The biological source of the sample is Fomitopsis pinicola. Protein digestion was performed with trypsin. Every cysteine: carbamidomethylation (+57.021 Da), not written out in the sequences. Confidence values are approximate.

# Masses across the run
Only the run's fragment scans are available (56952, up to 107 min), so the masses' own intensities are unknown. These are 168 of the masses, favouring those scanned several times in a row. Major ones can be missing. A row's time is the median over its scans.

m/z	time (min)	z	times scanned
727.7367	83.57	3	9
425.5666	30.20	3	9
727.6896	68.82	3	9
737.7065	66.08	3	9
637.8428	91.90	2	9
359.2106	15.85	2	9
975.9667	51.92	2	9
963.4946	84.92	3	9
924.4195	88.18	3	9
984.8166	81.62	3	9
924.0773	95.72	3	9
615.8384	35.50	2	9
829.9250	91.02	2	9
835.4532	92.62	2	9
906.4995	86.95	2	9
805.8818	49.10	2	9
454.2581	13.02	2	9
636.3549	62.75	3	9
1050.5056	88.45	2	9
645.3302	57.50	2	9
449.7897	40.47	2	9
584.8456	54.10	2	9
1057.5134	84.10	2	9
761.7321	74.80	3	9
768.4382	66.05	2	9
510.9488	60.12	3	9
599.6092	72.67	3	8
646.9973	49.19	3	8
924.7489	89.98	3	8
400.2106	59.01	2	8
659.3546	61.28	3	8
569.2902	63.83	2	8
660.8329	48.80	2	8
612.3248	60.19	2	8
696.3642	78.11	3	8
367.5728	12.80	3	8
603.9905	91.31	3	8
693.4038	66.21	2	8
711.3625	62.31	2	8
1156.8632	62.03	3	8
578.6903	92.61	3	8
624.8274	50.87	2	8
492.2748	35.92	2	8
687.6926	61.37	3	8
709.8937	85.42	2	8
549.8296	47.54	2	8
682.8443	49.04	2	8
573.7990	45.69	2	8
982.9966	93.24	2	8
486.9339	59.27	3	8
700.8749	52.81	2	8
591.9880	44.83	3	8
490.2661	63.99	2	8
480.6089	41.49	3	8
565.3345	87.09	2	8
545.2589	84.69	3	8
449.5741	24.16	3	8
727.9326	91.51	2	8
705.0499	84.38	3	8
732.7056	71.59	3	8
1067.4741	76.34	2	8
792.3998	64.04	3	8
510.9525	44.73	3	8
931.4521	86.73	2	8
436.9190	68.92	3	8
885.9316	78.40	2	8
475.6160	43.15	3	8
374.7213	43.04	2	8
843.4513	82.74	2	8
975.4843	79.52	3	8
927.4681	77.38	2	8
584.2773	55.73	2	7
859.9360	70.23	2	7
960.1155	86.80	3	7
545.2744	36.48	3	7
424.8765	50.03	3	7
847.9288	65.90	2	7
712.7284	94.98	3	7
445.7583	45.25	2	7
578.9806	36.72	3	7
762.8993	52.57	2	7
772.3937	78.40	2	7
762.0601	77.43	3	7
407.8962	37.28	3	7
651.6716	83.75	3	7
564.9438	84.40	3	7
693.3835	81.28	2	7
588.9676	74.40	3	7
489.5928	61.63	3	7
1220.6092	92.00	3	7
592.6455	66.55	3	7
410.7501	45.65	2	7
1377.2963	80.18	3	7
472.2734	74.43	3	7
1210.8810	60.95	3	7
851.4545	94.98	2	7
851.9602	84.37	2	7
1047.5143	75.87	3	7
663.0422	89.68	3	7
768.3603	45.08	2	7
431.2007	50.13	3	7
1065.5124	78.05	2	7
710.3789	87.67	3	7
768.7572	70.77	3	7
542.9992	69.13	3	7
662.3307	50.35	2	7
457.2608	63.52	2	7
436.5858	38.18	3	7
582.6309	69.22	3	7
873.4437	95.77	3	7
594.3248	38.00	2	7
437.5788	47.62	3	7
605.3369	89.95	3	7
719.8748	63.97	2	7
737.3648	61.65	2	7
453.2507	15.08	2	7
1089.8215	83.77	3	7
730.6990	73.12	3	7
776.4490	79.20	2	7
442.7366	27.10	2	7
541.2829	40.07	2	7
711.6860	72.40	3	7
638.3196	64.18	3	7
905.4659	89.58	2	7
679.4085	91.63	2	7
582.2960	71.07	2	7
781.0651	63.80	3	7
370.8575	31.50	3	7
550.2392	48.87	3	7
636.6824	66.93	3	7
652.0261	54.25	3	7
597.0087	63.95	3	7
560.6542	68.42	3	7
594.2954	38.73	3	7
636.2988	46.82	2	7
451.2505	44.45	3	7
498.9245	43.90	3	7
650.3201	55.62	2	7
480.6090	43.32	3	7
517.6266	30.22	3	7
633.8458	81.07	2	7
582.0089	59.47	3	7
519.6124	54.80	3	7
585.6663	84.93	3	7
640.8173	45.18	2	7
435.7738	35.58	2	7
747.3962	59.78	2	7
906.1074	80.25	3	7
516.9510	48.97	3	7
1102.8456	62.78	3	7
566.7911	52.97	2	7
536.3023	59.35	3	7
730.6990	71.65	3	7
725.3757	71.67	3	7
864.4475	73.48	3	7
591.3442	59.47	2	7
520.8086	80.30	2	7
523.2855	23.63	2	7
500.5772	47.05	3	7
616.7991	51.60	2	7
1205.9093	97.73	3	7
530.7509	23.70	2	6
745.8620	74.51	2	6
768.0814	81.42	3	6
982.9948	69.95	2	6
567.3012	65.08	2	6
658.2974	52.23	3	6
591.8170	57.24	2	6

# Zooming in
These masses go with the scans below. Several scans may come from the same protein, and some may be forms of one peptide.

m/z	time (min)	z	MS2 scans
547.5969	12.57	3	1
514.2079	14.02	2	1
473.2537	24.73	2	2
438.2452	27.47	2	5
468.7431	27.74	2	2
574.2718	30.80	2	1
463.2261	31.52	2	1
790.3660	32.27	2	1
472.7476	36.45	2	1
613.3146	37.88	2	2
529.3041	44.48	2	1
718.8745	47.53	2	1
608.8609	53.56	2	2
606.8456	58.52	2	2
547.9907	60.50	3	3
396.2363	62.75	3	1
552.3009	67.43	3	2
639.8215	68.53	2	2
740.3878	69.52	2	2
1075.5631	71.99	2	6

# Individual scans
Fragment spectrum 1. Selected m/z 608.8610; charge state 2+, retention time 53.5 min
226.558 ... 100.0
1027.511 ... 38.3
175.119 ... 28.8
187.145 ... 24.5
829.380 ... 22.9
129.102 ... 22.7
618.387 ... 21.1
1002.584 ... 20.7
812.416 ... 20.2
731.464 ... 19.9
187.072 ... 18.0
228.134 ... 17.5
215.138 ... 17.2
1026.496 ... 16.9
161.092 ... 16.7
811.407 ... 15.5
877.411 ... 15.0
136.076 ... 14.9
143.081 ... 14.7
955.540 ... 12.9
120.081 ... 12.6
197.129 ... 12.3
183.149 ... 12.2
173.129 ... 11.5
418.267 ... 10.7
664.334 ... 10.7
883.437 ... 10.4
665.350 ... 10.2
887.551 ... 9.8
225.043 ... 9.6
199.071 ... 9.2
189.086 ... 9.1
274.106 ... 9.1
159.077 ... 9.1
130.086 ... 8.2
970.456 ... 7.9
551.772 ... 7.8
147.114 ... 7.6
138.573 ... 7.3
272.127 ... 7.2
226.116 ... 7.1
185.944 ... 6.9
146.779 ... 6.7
Ions assigned: y1 = 147.114 | y4 = 418.267 | y6 = 618.387 | y7 = 731.464 | y9 = 887.551 | y10 = 1002.584 | b2 = 215.138 | y1-H2O = 129.102 | y1-NH3 = 130.086 | b2-H2O = 197.129 | a2 = 187.145 | DGV internal = 272.127 | TDG internal = 274.106
Sequence: LTDGVLTVTVAK
Estimated confidence: confident
Alternative assignments: none close

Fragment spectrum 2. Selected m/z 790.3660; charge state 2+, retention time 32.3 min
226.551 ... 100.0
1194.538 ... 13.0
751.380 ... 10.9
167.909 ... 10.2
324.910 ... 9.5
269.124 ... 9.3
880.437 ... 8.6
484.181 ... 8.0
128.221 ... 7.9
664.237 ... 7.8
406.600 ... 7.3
Ions assigned: y10 = 1194.538 | b4-H2O = 269.124
Sequence: AGGTVDQAEWTTSEK
Estimated confidence: tentative
Alternative assignments: none close

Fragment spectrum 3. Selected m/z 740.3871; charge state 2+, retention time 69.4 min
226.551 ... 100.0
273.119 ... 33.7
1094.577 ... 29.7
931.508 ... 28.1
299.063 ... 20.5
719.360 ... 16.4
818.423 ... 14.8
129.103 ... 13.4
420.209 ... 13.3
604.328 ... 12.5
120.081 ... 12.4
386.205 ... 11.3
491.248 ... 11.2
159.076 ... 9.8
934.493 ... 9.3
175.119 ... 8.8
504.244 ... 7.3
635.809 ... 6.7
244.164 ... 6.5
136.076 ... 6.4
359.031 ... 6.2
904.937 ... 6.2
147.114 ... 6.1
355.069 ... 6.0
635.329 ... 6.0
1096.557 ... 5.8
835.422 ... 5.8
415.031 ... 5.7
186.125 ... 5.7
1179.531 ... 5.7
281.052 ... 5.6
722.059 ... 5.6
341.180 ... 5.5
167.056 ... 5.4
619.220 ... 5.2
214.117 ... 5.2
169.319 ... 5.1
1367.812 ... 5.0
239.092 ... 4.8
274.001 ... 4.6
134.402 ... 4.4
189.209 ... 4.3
Ions assigned: y1 = 147.114 | y4 = 420.209 | y5 = 491.248 | y6 = 604.328 | y7 = 719.360 | y8 = 818.423 | y9 = 931.508 | y10 = 1094.577 | b2 = 159.076 | b3 = 273.119 | b4 = 386.205 | y1-H2O = 129.103 | Imm-Y = 136.076
Sequence: TGNLYLVDLAGSEK
Estimated confidence: confident
Alternative assignments: none close

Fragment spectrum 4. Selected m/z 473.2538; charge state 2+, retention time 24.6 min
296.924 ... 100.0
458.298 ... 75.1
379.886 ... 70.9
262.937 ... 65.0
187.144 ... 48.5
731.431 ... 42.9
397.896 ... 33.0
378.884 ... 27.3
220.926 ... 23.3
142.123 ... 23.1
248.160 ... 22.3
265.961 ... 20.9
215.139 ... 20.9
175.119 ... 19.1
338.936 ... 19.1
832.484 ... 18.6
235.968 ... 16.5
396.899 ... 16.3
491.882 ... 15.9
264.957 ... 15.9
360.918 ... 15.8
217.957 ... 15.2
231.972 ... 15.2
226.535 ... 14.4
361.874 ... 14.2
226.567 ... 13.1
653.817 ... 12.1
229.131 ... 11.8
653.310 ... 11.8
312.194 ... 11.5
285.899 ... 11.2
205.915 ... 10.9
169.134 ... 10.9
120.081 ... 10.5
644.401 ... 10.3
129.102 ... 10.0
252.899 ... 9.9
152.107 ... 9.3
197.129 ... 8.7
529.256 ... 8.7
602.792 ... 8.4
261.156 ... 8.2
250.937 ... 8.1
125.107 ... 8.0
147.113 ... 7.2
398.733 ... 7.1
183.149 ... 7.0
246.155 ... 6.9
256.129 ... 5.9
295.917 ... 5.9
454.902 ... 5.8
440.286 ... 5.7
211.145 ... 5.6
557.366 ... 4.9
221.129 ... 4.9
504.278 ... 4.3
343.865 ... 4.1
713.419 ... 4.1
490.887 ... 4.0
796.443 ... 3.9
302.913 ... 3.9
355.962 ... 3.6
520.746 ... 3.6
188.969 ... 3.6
Ions assigned: no assignments
Sequence: not identified

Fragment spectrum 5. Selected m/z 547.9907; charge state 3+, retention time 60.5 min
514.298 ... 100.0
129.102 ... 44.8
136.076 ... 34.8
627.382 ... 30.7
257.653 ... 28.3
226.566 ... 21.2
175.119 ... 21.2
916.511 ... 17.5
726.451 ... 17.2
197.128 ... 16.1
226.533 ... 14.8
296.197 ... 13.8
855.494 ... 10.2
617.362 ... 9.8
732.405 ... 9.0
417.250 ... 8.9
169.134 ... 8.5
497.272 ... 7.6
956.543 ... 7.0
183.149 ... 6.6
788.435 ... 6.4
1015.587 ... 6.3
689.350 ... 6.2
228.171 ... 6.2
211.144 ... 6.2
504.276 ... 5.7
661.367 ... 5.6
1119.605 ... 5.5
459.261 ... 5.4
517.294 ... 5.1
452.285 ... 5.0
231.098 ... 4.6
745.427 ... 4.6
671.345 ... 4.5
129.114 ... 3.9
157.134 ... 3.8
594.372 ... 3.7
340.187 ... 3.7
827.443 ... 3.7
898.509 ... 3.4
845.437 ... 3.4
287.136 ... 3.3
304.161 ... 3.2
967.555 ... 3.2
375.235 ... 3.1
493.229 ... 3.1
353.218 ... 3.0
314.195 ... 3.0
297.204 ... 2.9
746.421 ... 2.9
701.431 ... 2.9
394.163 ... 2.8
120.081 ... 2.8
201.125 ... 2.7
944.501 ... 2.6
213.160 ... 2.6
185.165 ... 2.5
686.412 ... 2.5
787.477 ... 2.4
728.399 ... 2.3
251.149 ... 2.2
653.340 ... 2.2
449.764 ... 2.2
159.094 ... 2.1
Ions assigned: y1 = 175.119 | y2 = 304.161 | y3 = 417.250 | y4 = 514.298 | y4++ = 257.653 | y5 = 627.382 | y5++ = 314.195 | y6 = 726.451 | y7 = 855.494 | y8 = 956.543 | y9 = 1119.605 | b2 = 228.171 | b7 = 787.477 | b8 = 916.511 | b9 = 1015.587 | y2-NH3 = 287.136 | y4-NH3 = 497.272 | b2-NH3 = 211.144 | b8-H2O = 898.509 | PV-CO internal = 169.134 | VL-CO internal = 185.165 | PV internal = 197.128 | VL internal = 213.160 | TE internal = 231.098 | PVV internal = 296.197 | PLE internal = 340.187 | YTE internal = 394.163 | PVVY internal = 459.261 | VYTE internal = 493.229 | PVVYTE internal = 689.350 | Imm-R = 129.114 | Imm-Y = 136.076
Sequence: VKPVVYTEVLPLER
Estimated confidence: confident
Alternative assignments: none close

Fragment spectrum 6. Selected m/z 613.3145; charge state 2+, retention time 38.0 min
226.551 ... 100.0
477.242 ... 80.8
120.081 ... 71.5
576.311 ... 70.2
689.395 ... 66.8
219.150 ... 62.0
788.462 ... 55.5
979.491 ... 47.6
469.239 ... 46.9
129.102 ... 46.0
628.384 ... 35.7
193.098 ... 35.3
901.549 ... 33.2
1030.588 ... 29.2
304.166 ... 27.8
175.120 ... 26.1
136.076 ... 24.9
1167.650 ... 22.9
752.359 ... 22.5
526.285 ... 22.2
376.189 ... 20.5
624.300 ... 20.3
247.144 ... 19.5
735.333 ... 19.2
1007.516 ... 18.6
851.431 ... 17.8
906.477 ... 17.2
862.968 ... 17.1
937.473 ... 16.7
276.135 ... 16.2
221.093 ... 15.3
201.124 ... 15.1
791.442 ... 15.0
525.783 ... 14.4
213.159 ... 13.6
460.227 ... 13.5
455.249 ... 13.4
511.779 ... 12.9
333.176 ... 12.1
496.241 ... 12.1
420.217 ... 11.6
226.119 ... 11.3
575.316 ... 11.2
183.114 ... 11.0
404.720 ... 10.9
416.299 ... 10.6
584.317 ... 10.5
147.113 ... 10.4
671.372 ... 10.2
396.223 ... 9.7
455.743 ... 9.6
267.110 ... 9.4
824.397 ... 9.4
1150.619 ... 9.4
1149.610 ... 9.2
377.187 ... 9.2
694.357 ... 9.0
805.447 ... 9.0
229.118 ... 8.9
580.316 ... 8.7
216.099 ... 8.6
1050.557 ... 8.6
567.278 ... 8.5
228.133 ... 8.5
Ions assigned: y1 = 147.113 | y3 = 333.176 | y4 = 496.241 | y5 = 567.278 | y6 = 624.300 | y7 = 752.359 | y8 = 851.431 | y10 = 979.491 | b2 = 247.144 | b3 = 304.166 | y1-H2O = 129.102 | y7-NH3 = 735.333 | b6-H2O = 584.317 | a2 = 219.150 | GAV internal = 228.133 | FGA internal = 276.135 | Imm-F = 120.081 | Imm-Y = 136.076
Sequence: VFGAVQGAYADK
Estimated confidence: confident
Alternative assignments: none close
Likely co-fragmented peptide: IDKSQVHEIVLVGGSTR/3 at m/z 613.34, with y1 = 175.120 | b2 = 229.118 | y5 = 477.242 | y6 = 576.311 | b6 = 671.372 | y7 = 689.395 | y8 = 788.462 | y9 = 901.549 | b8 = 937.473 | y10 = 1030.588 | b9 = 1050.557 | y11 = 1167.650

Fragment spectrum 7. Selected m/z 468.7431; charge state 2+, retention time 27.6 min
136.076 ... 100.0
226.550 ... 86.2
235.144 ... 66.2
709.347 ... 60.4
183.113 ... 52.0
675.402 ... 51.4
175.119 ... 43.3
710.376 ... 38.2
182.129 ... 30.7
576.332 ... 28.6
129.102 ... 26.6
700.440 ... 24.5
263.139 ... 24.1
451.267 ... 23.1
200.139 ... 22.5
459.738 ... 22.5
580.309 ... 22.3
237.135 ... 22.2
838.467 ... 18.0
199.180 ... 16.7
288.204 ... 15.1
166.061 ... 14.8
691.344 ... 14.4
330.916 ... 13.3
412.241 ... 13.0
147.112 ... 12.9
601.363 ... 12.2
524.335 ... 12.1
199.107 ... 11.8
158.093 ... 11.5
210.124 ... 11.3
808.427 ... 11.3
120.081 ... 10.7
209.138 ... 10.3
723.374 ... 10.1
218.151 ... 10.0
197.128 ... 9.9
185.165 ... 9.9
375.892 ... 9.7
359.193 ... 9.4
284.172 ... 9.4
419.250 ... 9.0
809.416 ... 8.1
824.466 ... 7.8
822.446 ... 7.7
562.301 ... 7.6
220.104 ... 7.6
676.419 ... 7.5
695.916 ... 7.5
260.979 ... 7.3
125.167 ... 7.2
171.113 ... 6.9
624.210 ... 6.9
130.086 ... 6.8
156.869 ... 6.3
Ions assigned: y1 = 175.119 | y2 = 288.204 | y3 = 451.267 | y4 = 580.309 | y5 = 709.347 | y6 = 808.427 | y1-NH3 = 158.093 | y4-H2O = 562.301 | y5-H2O = 691.344 | b2-H2O = 210.124 | a2 = 200.139 | prec-H2O++ = 459.738 | Imm-Y = 136.076
Sequence: QVEEYLR
Estimated confidence: confident
Alternative assignments: none close

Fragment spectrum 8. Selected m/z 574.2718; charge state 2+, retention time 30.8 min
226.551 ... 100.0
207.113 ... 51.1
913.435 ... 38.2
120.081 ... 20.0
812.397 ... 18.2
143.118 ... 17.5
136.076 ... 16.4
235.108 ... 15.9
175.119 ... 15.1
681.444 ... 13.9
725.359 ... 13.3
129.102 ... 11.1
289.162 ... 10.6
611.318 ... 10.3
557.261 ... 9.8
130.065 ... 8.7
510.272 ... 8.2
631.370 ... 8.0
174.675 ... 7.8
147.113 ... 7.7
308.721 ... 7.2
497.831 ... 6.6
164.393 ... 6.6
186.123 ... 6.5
Ions assigned: y1 = 175.119 | y4 = 510.272 | y5 = 611.318 | y6 = 725.359 | y7 = 812.397 | y8 = 913.435 | b2 = 235.108 | a2 = 207.113 | Imm-F = 120.081
Sequence: SFTSNTSFTR
Estimated confidence: confident
Alternative assignments: none close

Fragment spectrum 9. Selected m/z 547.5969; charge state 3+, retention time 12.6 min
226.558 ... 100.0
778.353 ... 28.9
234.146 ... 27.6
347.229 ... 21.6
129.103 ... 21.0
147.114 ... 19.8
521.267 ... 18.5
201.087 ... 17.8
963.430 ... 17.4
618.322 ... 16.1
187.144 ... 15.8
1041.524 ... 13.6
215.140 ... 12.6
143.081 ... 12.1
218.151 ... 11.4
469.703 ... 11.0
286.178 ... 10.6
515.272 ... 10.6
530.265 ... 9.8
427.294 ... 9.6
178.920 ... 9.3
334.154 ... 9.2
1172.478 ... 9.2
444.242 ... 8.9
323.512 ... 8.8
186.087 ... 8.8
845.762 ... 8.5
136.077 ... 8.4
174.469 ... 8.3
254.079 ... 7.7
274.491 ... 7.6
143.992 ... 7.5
Ions assigned: y1 = 147.114 | y2 = 218.151 | y4 = 444.242 | y9 = 1041.524 | y9++ = 521.267 | b2 = 143.081 | y1-H2O = 129.103
Sequence: AAEDNVPQDEKPEAK
Estimated confidence: fairly confident
Alternative assignments: none close

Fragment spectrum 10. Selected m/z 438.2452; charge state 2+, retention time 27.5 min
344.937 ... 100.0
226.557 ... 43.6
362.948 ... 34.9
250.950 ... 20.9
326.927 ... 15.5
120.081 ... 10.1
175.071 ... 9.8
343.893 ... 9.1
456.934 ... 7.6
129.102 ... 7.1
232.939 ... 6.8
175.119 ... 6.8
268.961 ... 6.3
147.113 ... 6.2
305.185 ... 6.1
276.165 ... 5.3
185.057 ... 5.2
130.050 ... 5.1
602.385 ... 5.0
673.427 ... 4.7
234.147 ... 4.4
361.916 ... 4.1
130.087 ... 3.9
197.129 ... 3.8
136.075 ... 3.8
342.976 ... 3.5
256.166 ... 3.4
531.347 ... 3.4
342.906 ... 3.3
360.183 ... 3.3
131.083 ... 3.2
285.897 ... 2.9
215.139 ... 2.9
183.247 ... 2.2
Ions assigned: y1 = 147.113 | y2 = 234.147 | y3 = 305.185 | y5 = 531.347 | y6 = 602.385 | y7 = 673.427 | y1-H2O = 129.102 | y1-NH3 = 130.087 | b2-H2O = 185.057 | a2 = 175.071
Sequence: DSAALLASK
Estimated confidence: fairly confident
Alternative assignments: none close

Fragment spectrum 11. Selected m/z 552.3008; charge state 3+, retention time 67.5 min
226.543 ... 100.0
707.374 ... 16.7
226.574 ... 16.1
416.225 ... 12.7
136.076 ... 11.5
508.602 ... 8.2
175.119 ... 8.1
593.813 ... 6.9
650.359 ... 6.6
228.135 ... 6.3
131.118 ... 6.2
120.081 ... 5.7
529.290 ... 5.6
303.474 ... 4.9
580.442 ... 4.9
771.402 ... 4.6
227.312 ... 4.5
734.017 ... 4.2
Ions assigned: y1 = 175.119 | y9++ = 529.290 | y10++ = 593.813 | y11++ = 650.359 | y12++ = 707.374 | y13++ = 771.402
Sequence: IQNLEALLQDADRR
Estimated confidence: fairly confident
Alternative assignments: none close

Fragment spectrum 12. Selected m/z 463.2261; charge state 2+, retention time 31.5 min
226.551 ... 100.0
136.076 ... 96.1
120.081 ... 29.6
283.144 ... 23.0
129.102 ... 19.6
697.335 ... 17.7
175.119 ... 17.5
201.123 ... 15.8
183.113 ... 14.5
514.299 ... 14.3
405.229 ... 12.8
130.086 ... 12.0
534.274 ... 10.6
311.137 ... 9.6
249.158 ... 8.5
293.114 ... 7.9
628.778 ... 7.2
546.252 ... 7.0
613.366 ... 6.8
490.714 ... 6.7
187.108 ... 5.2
Ions assigned: y1 = 175.119 | y3 = 405.229 | y4 = 534.274 | y5 = 697.335 | a2 = 201.123 | Imm-Y = 136.076
Sequence: EVYEVMR
Estimated confidence: confident
Alternative assignments: none close

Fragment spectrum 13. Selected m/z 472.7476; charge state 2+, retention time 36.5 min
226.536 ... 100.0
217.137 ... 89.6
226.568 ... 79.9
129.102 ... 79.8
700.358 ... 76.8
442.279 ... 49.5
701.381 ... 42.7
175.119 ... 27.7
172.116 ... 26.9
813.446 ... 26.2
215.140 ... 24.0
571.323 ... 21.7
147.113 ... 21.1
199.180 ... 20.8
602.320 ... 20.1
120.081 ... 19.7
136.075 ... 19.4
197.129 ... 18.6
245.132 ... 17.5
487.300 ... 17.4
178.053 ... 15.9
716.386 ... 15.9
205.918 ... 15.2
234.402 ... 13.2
Ions assigned: y1 = 175.119 | y4 = 442.279 | y5 = 571.323 | y6 = 700.358 | y7 = 813.446 | b2 = 245.132 | a2 = 217.137
Sequence: MLEEPLGR
Estimated confidence: confident
Alternative assignments: none close

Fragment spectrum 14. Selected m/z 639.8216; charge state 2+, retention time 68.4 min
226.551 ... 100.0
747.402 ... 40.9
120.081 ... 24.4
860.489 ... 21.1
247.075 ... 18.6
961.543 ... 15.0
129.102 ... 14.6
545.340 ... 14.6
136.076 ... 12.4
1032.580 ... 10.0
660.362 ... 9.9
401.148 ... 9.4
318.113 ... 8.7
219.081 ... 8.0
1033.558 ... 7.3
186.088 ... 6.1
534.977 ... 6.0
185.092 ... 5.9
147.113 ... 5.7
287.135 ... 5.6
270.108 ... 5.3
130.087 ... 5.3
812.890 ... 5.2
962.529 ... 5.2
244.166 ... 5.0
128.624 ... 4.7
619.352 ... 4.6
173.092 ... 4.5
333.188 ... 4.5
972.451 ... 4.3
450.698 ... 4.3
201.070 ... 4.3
Ions assigned: y3 = 333.188 | y5 = 545.340 | y6 = 660.362 | y7 = 747.402 | y8 = 860.489 | y9 = 961.543 | y10 = 1032.580 | b2 = 247.075 | b3 = 318.113 | b4-H2O = 401.148 | a2 = 219.081 | AT internal = 173.092
Sequence: MDATISDLVTGR
Estimated confidence: confident
Alternative assignments: none close

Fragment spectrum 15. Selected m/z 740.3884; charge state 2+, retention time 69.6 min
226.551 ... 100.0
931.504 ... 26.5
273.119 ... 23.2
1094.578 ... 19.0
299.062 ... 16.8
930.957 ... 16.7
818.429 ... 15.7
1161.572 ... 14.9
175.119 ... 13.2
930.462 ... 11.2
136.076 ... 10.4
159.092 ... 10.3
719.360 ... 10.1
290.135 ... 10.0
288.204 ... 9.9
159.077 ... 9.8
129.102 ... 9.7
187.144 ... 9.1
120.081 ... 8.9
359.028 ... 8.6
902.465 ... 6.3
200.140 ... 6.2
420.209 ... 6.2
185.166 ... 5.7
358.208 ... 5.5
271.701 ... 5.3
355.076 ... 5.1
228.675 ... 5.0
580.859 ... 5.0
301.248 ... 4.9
Same precursor as scan 3 and at about the same time. Shared peaks include scan 3's b2, b3, y4, y7, y8, y9 and y10.
Ions assigned: y4 = 420.209 | y7 = 719.360 | y8 = 818.429 | y9 = 931.504 | y10 = 1094.578 | b2 = 159.077 | b3 = 273.119 | y1-H2O = 129.102 | Imm-Y = 136.076
Sequence: TGNLYLVDLAGSEK
Estimated confidence: confident
Alternative assignments: none close

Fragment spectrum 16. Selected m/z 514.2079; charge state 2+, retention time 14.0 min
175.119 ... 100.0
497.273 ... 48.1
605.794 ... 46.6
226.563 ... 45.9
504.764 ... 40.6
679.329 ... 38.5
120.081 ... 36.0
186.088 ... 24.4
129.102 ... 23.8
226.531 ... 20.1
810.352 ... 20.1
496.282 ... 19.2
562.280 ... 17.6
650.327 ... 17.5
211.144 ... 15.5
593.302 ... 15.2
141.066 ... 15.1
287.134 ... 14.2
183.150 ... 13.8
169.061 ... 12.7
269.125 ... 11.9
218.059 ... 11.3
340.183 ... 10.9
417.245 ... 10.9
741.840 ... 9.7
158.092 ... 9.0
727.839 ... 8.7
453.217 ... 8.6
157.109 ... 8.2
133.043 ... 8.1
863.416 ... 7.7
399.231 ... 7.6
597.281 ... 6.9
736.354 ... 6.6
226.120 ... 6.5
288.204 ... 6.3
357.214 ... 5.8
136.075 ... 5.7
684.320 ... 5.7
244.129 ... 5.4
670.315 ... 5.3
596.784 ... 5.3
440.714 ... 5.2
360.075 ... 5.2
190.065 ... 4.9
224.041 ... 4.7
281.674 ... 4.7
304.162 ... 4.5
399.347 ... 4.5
Ions assigned: y1 = 175.119 | y5 = 593.302 | y6 = 650.327 | y7 = 810.352 | b2 = 218.059 | y1-H2O = 157.109 | y1-NH3 = 158.092 | b3-H2O = 360.075 | a2 = 190.065 | Imm-C(cam) = 133.043 | Imm-Y = 136.075
Sequence: GCCGPYGTR
Estimated confidence: confident
Alternative assignments: none close

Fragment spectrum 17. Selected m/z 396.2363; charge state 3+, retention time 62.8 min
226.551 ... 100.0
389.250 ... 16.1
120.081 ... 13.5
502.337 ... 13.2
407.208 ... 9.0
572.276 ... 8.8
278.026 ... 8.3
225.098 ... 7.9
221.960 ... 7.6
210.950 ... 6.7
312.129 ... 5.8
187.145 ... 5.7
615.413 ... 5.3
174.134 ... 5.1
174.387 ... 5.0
Ions assigned: y3 = 389.250 | y4 = 502.337 | y5 = 615.413 | b2 = 225.098 | b3 = 312.129 | b5 = 572.276 | b4-H2O = 407.208 | Imm-F = 120.081
Sequence: SHSIFLITIR
Estimated confidence: confident
Alternative assignments: none close

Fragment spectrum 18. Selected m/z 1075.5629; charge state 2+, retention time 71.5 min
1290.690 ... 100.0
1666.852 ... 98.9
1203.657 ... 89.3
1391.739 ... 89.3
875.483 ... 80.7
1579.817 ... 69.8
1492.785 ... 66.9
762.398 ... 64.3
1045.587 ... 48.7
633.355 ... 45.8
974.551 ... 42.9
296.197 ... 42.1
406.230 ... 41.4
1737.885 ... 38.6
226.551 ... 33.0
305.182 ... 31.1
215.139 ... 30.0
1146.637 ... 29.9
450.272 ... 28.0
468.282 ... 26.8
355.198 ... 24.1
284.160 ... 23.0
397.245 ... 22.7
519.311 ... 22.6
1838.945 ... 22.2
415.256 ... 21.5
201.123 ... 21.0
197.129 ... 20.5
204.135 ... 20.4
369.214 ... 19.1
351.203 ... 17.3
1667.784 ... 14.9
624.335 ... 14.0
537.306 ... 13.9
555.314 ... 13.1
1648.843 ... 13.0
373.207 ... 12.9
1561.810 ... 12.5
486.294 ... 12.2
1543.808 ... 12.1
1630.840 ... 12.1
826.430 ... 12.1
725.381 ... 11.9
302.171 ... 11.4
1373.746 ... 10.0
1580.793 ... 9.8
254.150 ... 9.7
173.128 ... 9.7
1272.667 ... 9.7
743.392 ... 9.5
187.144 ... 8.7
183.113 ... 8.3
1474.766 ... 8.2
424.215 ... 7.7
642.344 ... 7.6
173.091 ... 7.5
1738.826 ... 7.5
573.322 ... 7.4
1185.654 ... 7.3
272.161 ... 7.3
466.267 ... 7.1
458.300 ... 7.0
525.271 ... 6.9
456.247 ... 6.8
Ions assigned: no assignments
Sequence: none found

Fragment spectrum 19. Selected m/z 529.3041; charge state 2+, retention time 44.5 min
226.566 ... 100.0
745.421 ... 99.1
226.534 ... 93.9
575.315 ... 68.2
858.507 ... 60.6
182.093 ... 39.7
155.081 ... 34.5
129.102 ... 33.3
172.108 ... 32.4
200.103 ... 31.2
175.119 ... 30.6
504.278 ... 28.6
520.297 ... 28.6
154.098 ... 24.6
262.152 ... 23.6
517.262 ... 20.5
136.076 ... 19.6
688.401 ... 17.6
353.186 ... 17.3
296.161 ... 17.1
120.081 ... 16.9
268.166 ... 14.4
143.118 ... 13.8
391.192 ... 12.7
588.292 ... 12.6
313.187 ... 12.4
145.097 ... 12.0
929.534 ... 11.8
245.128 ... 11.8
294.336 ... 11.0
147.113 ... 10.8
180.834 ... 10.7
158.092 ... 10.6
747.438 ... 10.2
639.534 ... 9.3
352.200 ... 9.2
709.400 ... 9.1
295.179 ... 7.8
Ions assigned: y1 = 175.119 | y2 = 262.152 | y3 = 391.192 | y4 = 504.278 | y5 = 575.315 | y6 = 688.401 | y7 = 745.421 | y8 = 858.507 | y9 = 929.534 | b2 = 200.103 | b3 = 313.187 | y1-NH3 = 158.092 | y2-NH3 = 245.128 | b2-H2O = 182.093 | b3-H2O = 295.179 | b3-NH3 = 296.161 | b4-H2O = 352.200 | b4-NH3 = 353.186 | a2 = 172.108 | prec-H2O++ = 520.297
Sequence: QAIGIALESR
Estimated confidence: confident
Alternative assignments: none close

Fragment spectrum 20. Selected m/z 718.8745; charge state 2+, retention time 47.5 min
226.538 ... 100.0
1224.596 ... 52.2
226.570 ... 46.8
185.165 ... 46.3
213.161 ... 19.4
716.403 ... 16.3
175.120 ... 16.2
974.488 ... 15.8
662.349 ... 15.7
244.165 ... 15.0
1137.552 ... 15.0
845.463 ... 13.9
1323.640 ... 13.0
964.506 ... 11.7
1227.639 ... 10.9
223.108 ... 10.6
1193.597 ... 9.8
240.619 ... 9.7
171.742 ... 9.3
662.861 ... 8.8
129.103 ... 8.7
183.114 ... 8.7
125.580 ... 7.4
Ions assigned: y1 = 175.120 | y6 = 716.403 | y7 = 845.463 | y8 = 974.488 | y9 = 1137.552 | y10 = 1224.596 | y11 = 1323.640 | b2 = 213.161 | a2 = 185.165
Sequence: IVSYEEQVNSLR
Estimated confidence: confident
Alternative assignments: none close

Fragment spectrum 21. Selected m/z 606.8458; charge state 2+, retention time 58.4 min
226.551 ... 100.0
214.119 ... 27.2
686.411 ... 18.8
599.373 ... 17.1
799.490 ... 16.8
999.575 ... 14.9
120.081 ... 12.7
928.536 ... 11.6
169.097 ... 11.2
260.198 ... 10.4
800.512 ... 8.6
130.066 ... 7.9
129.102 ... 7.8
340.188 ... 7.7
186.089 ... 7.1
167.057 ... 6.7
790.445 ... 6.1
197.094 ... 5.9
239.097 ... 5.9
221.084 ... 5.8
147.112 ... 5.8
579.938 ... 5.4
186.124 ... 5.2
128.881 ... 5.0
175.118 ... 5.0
Ions assigned: y1 = 147.112 | y2 = 260.198 | y5 = 599.373 | y6 = 686.411 | y7 = 799.490 | y8 = 928.536 | y9 = 999.575 | b2 = 214.119 | y1-H2O = 129.102 | b2-NH3 = 197.094 | a2 = 186.124 | PLE internal = 340.188
Sequence: VNAELSPLELK
Estimated confidence: confident
Alternative assignments: none close

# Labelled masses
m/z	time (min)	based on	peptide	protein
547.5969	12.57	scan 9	AAEDNVPQDEKPEAK	26S proteasome regulatory subunit RPN2 (S8EID3)
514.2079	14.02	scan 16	GCCGPYGTR	Uncharacterized protein (S8FPP8)
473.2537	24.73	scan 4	not assigned	-
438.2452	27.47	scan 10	DSAALLASK	26S proteasome regulatory subunit RPN2 (S8EID3)
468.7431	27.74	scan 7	QVEEYLR	26S proteasome regulatory subunit RPN2 (S8EID3)
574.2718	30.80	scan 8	SFTSNTSFTR	SHSP domain-containing protein (S8FVW5)
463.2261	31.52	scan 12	EVYEVMR	Kinesin motor domain-containing protein (S8FYL1)
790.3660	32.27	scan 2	AGGTVDQAEWTTSEK (uncertain)	Kinesin motor domain-containing protein (S8FYL1), if the peptide is right
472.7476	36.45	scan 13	MLEEPLGR	SHSP domain-containing protein (S8FVW5)
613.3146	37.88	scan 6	VFGAVQGAYADK	NAD-binding protein (S8FUZ9)
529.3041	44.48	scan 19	QAIGIALESR	26S proteasome regulatory subunit RPN2 (S8EID3)
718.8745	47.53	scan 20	IVSYEEQVNSLR	COP9 signalosome complex subunit 4 (S8EFJ1)
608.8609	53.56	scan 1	LTDGVLTVTVAK	SHSP domain-containing protein (S8FVW5)
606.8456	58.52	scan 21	VNAELSPLELK	Kinesin motor domain-containing protein (S8FYL1)
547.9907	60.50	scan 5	VKPVVYTEVLPLER	NAD-binding protein (S8FUZ9)
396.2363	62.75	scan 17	SHSIFLITIR	Kinesin motor domain-containing protein (S8FYL1)
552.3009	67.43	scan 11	IQNLEALLQDADRR	Kinesin motor domain-containing protein (S8FYL1)
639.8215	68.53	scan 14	MDATISDLVTGR	Uncharacterized protein (S8FPP8)
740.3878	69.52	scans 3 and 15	TGNLYLVDLAGSEK	Kinesin motor domain-containing protein (S8FYL1)
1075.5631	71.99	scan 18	not assigned	-

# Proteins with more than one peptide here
- Scans 1, 8 and 13: 3 peptides of SHSP domain-containing protein (FOMPIDRAFT_1021527, S8FVW5, Fomitopsis schrenkii). These scans cover residues 17-24, 136-145 and 162-173 of its 185 residues.
- Scans 3, 11, 12, 15, 17 and 21: 5 peptides of Kinesin motor domain-containing protein (FOMPIDRAFT_1021204, S8FYL1, Fomitopsis schrenkii). These scans cover residues 186-192, 212-221, 232-245, 340-350 and 864-877 of its 969 residues. Scan 2 may belong here too.
- Scans 5 and 6: 2 peptides of NAD-binding protein (FOMPIDRAFT_159638, S8FUZ9, Fomitopsis schrenkii). These scans cover residues 88-99 and 292-305 of its 337 residues.
- Scans 7, 9, 10 and 19: 4 peptides of 26S proteasome regulatory subunit RPN2 (FOMPIDRAFT_87589, S8EID3, Fomitopsis schrenkii). These scans cover residues 63-71, 154-163, 432-438 and 829-843 of its 1001 residues.
- Scans 14 and 16: 2 peptides of Uncharacterized protein (FOMPIDRAFT_1023859, S8FPP8, Fomitopsis schrenkii). These scans cover residues 194-202 and 284-295 of its 391 residues.